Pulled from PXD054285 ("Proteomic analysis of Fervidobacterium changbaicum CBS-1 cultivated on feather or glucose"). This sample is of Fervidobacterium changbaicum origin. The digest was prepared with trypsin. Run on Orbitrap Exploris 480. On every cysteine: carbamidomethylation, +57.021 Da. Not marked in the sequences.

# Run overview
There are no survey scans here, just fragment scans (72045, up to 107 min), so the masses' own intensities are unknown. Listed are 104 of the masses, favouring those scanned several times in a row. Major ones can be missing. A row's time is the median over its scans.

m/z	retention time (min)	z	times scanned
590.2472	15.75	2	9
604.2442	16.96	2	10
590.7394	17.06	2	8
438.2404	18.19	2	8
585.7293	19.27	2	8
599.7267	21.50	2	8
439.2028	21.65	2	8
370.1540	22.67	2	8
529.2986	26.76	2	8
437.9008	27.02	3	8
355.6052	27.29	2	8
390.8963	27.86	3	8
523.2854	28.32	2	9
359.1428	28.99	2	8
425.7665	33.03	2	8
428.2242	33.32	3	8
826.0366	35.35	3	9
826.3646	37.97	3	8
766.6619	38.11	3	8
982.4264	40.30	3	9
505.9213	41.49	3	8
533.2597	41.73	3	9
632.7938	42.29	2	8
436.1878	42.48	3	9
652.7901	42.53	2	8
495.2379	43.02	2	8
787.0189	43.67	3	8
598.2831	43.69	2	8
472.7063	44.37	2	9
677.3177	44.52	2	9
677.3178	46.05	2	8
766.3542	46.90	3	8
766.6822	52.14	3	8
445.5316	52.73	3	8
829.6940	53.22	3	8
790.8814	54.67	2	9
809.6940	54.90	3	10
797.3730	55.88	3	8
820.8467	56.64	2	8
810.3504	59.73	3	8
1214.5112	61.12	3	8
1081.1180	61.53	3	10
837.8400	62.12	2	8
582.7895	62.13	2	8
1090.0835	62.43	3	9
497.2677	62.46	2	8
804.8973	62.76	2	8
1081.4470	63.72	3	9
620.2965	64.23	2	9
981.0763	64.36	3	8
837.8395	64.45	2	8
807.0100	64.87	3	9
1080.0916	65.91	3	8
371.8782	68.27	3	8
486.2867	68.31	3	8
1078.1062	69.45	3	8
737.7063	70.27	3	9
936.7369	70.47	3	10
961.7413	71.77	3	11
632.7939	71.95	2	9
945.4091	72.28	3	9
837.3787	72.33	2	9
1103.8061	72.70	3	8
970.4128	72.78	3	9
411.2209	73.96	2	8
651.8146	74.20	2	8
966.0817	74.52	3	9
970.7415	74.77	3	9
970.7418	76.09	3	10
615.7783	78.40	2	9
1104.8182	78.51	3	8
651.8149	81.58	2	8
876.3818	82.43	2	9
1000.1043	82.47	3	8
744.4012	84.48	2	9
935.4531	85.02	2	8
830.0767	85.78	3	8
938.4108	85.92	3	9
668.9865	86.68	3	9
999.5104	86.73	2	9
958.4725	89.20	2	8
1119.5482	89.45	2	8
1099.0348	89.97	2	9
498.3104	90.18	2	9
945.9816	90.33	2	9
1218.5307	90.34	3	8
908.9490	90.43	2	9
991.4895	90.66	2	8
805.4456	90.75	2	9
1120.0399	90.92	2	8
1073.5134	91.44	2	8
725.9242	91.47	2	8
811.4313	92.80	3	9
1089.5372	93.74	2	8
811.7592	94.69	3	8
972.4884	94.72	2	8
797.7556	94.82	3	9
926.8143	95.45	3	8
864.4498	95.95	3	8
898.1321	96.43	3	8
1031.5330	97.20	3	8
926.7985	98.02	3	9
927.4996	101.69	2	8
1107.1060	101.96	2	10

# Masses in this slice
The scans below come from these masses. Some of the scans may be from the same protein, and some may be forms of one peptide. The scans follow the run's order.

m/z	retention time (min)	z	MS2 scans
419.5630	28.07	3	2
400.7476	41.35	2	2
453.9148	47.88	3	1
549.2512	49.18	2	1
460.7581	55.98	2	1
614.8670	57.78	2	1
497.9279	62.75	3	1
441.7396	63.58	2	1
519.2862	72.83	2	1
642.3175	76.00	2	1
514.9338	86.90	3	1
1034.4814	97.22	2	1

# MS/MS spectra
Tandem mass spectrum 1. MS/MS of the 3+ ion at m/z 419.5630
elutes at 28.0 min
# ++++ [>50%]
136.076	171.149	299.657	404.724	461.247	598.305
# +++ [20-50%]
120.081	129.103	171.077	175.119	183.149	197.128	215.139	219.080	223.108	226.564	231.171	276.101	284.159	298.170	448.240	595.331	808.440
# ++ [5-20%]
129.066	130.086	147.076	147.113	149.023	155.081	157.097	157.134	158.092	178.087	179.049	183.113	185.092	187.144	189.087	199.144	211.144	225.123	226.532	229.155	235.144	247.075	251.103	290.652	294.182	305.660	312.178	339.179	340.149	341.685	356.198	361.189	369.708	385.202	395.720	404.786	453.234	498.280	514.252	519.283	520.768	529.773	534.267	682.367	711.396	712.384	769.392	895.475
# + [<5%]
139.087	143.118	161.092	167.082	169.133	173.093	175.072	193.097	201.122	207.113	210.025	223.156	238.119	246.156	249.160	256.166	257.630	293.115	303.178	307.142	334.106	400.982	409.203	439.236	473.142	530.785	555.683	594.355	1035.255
Best match: VVYSPLHGTGAR - 0.99
Source protein: Phospho-sugar mutase (CBS1_09450, A0AAE5XD35)
Identified fragments: 129.066 = internal GA, 136.076 = imm(Y), 157.097 = internal SP-28, 158.092 = y1-17, 167.082 = internal SP-18, 171.149 = a2, 175.119 = y1, 183.149 = internal PL-28, 185.092 = internal SP, 199.144 = b2, 211.144 = internal PL, 223.108 = internal YS-28, 246.156 = y2, 251.103 = internal YS, 290.652 = y6-18^2+, 299.657 = y6^2+, 303.178 = y3, 356.198 = y7^2+, 395.720 = y8-18^2+, 404.724 = y8^2+, 439.236 = y9-18^2+, 448.240 = y9^2+, 461.247 = y5, 520.768 = y10-18^2+, 529.773 = y10^2+, 598.305 = y6, 711.396 = y7, 808.440 = y8, 895.475 = y9

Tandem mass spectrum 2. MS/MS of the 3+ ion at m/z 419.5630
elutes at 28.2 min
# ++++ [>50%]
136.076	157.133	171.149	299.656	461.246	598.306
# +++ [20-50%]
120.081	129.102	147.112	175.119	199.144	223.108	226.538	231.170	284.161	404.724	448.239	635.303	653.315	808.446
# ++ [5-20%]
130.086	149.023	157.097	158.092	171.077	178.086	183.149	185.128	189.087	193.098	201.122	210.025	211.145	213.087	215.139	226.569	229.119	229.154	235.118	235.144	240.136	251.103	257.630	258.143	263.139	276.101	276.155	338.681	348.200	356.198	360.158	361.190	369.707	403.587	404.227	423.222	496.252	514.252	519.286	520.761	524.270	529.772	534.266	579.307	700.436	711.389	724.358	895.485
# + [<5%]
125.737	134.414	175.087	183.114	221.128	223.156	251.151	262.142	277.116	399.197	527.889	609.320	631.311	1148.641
The same precursor as scan 1 and at about the same time. Recurring here: that scan's y6, y6^2+, y7, y7^2+, y8, y8^2+, y9^2+ and y10^2+.
Best match: VVYSPLHGTGAR - 0.99
Source protein: Phospho-sugar mutase (CBS1_09450, A0AAE5XD35)
Identified fragments: 136.076 = imm(Y), 158.092 = y1-17, 171.149 = a2, 175.119 = y1, 183.149 = internal PL-28, 199.144 = b2, 211.145 = internal PL, 223.108 = internal YS-28, 223.156 = internal LH-28, 235.144 = internal VY-28, 251.103 = internal YS, 251.151 = internal LH, 263.139 = internal VY, 299.656 = y6^2+, 348.200 = internal PLH, 356.198 = y7^2+, 404.227 = y4, 404.724 = y8^2+, 448.239 = y9^2+, 461.246 = y5, 520.761 = y10-18^2+, 529.772 = y10^2+, 579.307 = y11^2+, 598.306 = y6, 711.389 = y7, 808.446 = y8

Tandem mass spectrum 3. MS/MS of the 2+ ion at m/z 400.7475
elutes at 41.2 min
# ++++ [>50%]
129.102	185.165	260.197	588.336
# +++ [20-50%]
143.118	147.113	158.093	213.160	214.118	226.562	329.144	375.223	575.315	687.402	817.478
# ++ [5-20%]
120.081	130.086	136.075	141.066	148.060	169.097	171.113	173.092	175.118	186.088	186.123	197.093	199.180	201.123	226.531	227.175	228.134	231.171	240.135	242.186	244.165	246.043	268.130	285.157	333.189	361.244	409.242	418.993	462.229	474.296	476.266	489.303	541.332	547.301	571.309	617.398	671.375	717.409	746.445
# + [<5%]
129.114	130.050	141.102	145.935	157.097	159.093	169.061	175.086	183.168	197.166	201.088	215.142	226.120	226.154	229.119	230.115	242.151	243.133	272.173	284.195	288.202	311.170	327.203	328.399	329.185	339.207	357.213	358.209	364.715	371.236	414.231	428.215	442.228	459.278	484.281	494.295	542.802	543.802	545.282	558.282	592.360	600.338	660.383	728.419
Best match: LVNVDLK - 0.99
Source protein: Phospho-sugar mutase (CBS1_09450, A0AAE5XD35)
Identified fragments: 129.102 = y1-18, 130.086 = y1-17, 147.113 = y1, 185.165 = a2, 213.160 = b2, 242.186 = y2-18, 260.197 = y2, 327.203 = b3, 329.144 = internal NVD, 357.213 = y3-18, 375.223 = y3, 409.242 = b4-17, 428.215 = internal VNVD, 442.228 = internal NVDL, 474.296 = y4, 571.309 = y5-17, 588.336 = y5, 687.402 = y6

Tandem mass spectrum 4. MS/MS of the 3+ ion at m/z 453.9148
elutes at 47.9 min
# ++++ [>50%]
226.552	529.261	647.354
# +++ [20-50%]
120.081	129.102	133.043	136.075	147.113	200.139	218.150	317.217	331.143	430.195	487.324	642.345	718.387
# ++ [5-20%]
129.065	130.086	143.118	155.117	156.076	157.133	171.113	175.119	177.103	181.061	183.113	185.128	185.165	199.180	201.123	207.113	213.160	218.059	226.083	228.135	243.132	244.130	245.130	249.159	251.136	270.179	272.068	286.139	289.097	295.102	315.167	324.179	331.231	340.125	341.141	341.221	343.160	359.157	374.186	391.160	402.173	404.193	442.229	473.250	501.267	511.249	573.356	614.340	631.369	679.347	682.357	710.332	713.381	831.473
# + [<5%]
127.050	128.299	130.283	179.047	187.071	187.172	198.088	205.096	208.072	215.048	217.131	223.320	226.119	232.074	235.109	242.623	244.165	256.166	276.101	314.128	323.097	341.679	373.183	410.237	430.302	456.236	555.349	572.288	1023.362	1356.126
Best match: DKDAVLACGLVAK - 0.99
Source protein: Phospho-sugar mutase (CBS1_09450, A0AAE5XD35)
Identified fragments: 129.102 = y1-18, 130.086 = y1-17, 133.043 = imm(C(cam)), 147.113 = y1, 200.139 = y2-18, 201.123 = y2-17, 218.150 = y2, 226.119 = b2-18, 244.130 = b2, 244.165 = y5^2+, 270.179 = internal GLV, 286.139 = internal DAV, 289.097 = internal ACG, 315.167 = internal KDA, 317.217 = y3, 324.179 = y6^2+, 331.143 = internal CGL, 341.141 = b3-18, 341.221 = internal GLVA, 359.157 = b3, 430.195 = b4, 430.302 = y4, 487.324 = y5, 501.267 = a5, 511.249 = b5-18, 529.261 = b5, 614.340 = y12-17^2+, 642.345 = b6, 647.354 = y6, 713.381 = b7, 718.387 = y7, 831.473 = y8

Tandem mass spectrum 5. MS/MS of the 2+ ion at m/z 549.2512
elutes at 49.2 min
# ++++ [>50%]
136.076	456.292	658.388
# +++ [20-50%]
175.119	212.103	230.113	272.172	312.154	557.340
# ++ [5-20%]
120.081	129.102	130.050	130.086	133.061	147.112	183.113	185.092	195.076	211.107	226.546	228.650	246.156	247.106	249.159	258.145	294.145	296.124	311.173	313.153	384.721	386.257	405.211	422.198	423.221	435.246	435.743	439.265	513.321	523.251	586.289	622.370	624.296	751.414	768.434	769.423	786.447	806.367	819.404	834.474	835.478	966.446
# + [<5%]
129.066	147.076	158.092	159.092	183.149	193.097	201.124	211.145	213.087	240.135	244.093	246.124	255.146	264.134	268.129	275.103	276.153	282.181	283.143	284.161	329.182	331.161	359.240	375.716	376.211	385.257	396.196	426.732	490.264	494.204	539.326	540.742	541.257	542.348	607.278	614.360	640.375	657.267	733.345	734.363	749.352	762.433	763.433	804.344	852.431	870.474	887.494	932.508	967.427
Best match: QYGYYFEK - 0.95
Source protein: Phospho-sugar mutase (CBS1_09450, A0AAE5XD35)
Identified fragments: 120.081 = imm(F), 129.102 = y1-18, 130.086 = y1-17, 136.076 = imm(Y), 147.112 = y1, 258.145 = y2-18, 264.134 = a2, 275.103 = b2-17, 276.153 = y2, 405.211 = y3-18, 423.221 = y3, 494.204 = b4-18, 540.742 = precursor-17^2+, 586.289 = y4, 657.267 = b5-18, 749.352 = y5, 804.344 = b6-18, 806.367 = y6

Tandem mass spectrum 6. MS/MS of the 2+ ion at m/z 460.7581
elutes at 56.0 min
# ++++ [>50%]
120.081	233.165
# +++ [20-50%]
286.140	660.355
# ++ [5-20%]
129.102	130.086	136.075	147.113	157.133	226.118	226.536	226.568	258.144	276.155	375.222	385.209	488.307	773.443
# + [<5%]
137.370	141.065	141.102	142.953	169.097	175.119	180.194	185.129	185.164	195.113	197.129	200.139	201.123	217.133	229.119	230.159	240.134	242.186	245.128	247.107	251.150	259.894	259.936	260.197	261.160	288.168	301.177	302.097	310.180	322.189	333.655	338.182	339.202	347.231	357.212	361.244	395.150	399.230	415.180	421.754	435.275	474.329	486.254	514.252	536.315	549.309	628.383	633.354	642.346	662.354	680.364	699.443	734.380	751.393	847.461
Best match: FIGDLVEK - 0.99
Source protein: Phospho-sugar mutase (CBS1_09450, A0AAE5XD35)
Identified fragments: 120.081 = imm(F), 129.102 = y1-18, 130.086 = y1-17, 147.113 = y1, 201.123 = internal DL-28, 229.119 = internal DL, 233.165 = a2, 258.144 = y2-18, 261.160 = b2, 276.155 = y2, 286.140 = internal IGD, 357.212 = y3-18, 375.222 = y3, 385.209 = internal GDLV, 488.307 = y4, 642.346 = y6-18, 660.355 = y6, 773.443 = y7

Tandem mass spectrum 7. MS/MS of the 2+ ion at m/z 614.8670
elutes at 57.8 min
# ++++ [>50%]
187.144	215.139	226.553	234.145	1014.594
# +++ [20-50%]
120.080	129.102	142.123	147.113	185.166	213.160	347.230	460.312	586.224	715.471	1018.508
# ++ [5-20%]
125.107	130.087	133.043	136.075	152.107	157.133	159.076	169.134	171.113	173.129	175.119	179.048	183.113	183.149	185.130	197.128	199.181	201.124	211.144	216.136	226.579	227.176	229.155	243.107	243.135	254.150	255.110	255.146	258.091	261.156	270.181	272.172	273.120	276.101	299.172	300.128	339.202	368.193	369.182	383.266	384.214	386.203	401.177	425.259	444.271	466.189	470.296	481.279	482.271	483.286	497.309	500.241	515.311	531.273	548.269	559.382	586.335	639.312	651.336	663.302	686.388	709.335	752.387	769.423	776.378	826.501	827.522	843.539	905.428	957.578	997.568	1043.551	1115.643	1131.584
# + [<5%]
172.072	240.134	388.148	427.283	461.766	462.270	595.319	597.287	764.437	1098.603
Best match: LTGNQVGVLLSK - 0.99
Source protein: Phospho-sugar mutase (CBS1_09450, A0AAE5XD35)
Identified fragments: 129.102 = y1-18, 130.087 = y1-17, 147.113 = y1, 187.144 = a2, 197.128 = b2-18, 215.139 = b2, 216.136 = y2-18, 234.145 = y2, 254.150 = b3-18, 255.110 = internal TGN-18, 270.181 = internal GVL, 273.120 = internal TGN, 300.128 = internal GNQ, 347.230 = y3, 368.193 = b4-18, 369.182 = b4-17, 383.266 = internal GVLL, 386.203 = b4, 401.177 = internal TGNQ, 460.312 = y4, 559.382 = y5, 595.319 = b6-18, 715.471 = y7, 752.387 = b8-17, 769.423 = b8, 826.501 = y8-17, 957.578 = y9, 997.568 = y10-17, 1014.594 = y10, 1115.643 = y11
Another precursor seems to contribute: VLLELDGTENK (2+), giving 213.160 = b2, 261.156 = y2, 548.269 = y5, 776.378 = y7, 905.428 = y8, 1018.508 = y9, 1131.584 = y10

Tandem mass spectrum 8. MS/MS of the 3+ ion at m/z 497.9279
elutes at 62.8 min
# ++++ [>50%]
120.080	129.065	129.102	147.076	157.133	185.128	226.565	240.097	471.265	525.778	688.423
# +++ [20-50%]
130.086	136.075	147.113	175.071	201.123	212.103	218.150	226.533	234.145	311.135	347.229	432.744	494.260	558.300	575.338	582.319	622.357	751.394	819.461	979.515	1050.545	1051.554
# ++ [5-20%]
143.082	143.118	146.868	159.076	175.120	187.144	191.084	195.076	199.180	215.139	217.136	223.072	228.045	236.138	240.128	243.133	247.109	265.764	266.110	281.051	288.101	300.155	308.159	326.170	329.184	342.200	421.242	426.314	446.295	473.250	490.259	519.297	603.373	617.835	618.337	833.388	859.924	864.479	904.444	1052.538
Best match: EQALADLEKFEAK - 0.99
Source protein: Phospho-sugar mutase (CBS1_09450, A0AAE5XD35)
Identified fragments: 120.080 = imm(F), 129.102 = y1-18, 130.086 = y1-17, 147.113 = y1, 201.123 = y2-17, 218.150 = y2, 240.097 = b2-18, 300.155 = internal LAD, 311.135 = b3-18, 329.184 = y3-18, 432.744 = y7^2+, 490.259 = y8^2+, 494.260 = y4, 525.778 = y9^2+, 582.319 = y10^2+, 617.835 = y11^2+, 618.337 = y11^2+ M+1, 622.357 = y5, 751.394 = y6, 864.479 = y7, 979.515 = y8, 1050.545 = y9, 1051.554 = y9 M+1
Another precursor seems to contribute: SSMLEVLSK (2+), giving 175.071 = b2, 234.145 = y2, 347.229 = y3, 446.295 = y4, 575.338 = y5, 688.423 = y6, 819.461 = y7

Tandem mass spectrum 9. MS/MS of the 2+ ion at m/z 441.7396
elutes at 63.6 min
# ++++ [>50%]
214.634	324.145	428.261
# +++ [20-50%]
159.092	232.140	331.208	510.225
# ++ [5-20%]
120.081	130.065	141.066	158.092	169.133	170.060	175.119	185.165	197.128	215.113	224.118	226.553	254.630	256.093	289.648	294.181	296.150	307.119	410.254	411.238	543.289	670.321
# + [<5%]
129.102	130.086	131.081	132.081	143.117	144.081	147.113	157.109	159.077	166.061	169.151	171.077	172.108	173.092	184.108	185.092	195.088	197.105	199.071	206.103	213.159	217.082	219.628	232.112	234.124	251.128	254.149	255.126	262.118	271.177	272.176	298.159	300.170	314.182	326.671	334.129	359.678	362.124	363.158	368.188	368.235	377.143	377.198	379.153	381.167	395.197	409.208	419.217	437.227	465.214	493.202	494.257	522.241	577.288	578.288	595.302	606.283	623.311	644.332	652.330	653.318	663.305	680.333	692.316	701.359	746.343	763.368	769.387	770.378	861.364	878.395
Best match: LVNFDFK - 0.90
Source protein: Phospho-sugar mutase (CBS1_09450, A0AAE5XD35)
Identified fragments: 120.081 = imm(F), 129.102 = y1-18, 130.086 = y1-17, 147.113 = y1, 185.165 = a2, 213.159 = b2, 294.181 = y2, 409.208 = y3, 670.321 = y5, 769.387 = y6
Another precursor seems to contribute: WHWLGTDPVGR (3+), giving 175.119 = y1, 232.140 = y2, 324.145 = b2, 331.208 = y3, 428.261 = y4, 510.225 = b3, 543.289 = y5, 623.311 = b4, 644.332 = y6, 680.333 = b5, 701.359 = y7

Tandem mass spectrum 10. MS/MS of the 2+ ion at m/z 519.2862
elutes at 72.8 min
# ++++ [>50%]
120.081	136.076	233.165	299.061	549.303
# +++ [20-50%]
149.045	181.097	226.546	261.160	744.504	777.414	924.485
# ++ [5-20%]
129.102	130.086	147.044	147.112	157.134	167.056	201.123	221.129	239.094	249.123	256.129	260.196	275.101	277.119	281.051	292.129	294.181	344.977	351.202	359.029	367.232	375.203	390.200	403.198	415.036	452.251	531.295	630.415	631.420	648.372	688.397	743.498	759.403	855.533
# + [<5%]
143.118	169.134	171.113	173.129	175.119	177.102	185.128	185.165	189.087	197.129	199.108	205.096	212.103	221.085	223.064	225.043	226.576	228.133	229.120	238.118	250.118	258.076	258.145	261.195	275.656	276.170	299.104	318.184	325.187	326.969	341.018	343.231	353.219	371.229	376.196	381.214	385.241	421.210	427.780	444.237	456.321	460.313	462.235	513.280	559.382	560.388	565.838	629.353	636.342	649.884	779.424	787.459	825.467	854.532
Best match: LFEVPTGFK - 0.99
Source protein: Phospho-sugar mutase (CBS1_09450, A0AAE5XD35)
Identified fragments: 120.081 = imm(F), 129.102 = y1-18, 130.086 = y1-17, 147.112 = y1, 233.165 = a2, 238.118 = internal PTG-18, 256.129 = internal PTG, 261.160 = b2, 276.170 = y2-18, 294.181 = y2, 351.202 = y3, 390.200 = b3, 403.198 = internal PTGF, 452.251 = y4, 531.295 = y5-18, 549.303 = y5, 648.372 = y6, 759.403 = y7-18, 777.414 = y7, 924.485 = y8
Another precursor seems to contribute: YQLAVSLLK (2+), giving 260.196 = y2, 292.129 = b2, 460.313 = y4, 559.382 = y5, 630.415 = y6, 743.498 = y7

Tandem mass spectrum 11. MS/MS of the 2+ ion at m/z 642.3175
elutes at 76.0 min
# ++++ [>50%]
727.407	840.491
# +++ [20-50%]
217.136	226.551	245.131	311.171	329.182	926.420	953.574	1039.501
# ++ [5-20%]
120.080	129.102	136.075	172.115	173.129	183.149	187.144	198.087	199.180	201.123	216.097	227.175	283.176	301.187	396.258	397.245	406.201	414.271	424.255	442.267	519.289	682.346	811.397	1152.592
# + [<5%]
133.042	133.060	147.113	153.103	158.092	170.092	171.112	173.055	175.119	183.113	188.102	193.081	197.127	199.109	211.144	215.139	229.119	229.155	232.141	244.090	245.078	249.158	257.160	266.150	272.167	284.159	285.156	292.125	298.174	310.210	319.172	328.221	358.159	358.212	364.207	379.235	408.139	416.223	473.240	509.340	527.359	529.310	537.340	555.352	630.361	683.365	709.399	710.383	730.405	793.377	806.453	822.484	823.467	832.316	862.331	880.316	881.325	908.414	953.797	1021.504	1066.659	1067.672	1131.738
Best match: MLIDEYLSSGR - 0.99
Source protein: Phospho-sugar mutase (CBS1_09450, A0AAE5XD35)
Identified fragments: 136.075 = imm(Y), 158.092 = y1-17, 175.119 = y1, 217.136 = a2, 232.141 = y2, 245.131 = b2, 319.172 = y3, 358.159 = internal IDE, 358.212 = b3, 406.201 = y4, 408.139 = internal DEY, 473.240 = b4, 519.289 = y5, 682.346 = y6, 793.377 = y7-18, 811.397 = y7, 908.414 = y8-18, 926.420 = y8, 1021.504 = y9-18, 1039.501 = y9, 1152.592 = y10
Another precursor seems to contribute: GGTLILPTLSGPR (2+), giving 216.097 = b3, 329.182 = b4, 416.223 = y4, 442.267 = b5, 529.310 = y5, 555.352 = b6, 630.361 = y6, 727.407 = y7, 840.491 = y8, 953.574 = y9, 1066.659 = y10

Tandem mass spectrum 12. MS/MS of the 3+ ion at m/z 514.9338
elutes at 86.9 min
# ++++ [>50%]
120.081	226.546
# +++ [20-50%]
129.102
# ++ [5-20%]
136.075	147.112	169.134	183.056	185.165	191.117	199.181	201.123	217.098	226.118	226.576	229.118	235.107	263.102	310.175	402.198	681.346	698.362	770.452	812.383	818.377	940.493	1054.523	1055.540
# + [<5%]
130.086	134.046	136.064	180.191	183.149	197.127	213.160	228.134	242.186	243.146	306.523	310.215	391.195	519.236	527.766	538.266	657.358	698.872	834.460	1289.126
Best match: FDLLNKMEELYK - 0.99
Source protein: Phospho-sugar mutase (CBS1_09450, A0AAE5XD35)
Identified fragments: 120.081 = imm(F), 129.102 = y1-18, 130.086 = y1-17, 136.075 = imm(Y), 147.112 = y1, 201.123 = internal DL-28, 228.134 = internal LN, 229.118 = internal DL, 235.107 = a2, 243.146 = internal NK, 263.102 = b2, 310.175 = y2, 527.766 = y8^2+, 681.346 = y5, 698.362 = y11^2+, 812.383 = y6, 940.493 = y7, 1054.523 = y8

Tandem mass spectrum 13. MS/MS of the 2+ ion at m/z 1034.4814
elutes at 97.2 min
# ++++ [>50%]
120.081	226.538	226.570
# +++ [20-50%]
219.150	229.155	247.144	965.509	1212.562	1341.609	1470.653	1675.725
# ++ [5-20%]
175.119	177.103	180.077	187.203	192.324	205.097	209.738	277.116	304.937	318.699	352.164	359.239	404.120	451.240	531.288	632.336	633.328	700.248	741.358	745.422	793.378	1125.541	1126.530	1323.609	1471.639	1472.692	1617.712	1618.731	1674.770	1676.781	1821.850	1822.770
Best match: FVFGFEESCGYLTGDLAR - 0.99
Source protein: Phospho-sugar mutase (CBS1_09450, A0AAE5XD35)
Identified fragments: 120.081 = imm(F), 175.119 = y1, 177.103 = internal FG-28, 205.097 = internal FG, 219.150 = a2, 247.144 = b2, 277.116 = internal FE, 352.164 = internal FGF, 359.239 = y3, 451.240 = b4, 531.288 = y5, 632.336 = y6, 745.422 = y7, 965.509 = y9, 1125.541 = y10, 1212.562 = y11, 1323.609 = y12-18, 1341.609 = y12, 1470.653 = y13, 1617.712 = y14, 1674.770 = y15, 1822.770 = b16

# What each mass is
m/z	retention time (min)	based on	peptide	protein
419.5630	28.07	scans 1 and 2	VVYSPLHGTGAR	Phospho-sugar mutase (A0AAE5XD35)
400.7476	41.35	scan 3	LVNVDLK	Phospho-sugar mutase (A0AAE5XD35)
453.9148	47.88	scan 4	DKDAVLACGLVAK	Phospho-sugar mutase (A0AAE5XD35)
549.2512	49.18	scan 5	QYGYYFEK	Phospho-sugar mutase (A0AAE5XD35)
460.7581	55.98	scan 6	FIGDLVEK	Phospho-sugar mutase (A0AAE5XD35)
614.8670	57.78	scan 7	LTGNQVGVLLSK	Phospho-sugar mutase (A0AAE5XD35)
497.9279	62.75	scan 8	EQALADLEKFEAK	Phospho-sugar mutase (A0AAE5XD35)
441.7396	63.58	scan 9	LVNFDFK	Phospho-sugar mutase (A0AAE5XD35)
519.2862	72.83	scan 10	LFEVPTGFK	Phospho-sugar mutase (A0AAE5XD35)
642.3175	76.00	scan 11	MLIDEYLSSGR	Phospho-sugar mutase (A0AAE5XD35)
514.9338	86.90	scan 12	FDLLNKMEELYK	Phospho-sugar mutase (A0AAE5XD35)
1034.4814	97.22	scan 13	FVFGFEESCGYLTGDLAR	Phospho-sugar mutase (A0AAE5XD35)

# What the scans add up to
- Scans 1, 2, 3, 4, 5, 6, 7, 8, 9, 10, 11, 12 and 13: 12 peptides of Phospho-sugar mutase (CBS1_09450, A0AAE5XD35). These scans cover residues 163-169, 173-184, 258-280, 306-322, 328-358, 363-389 and 460-472 of its 483 residues.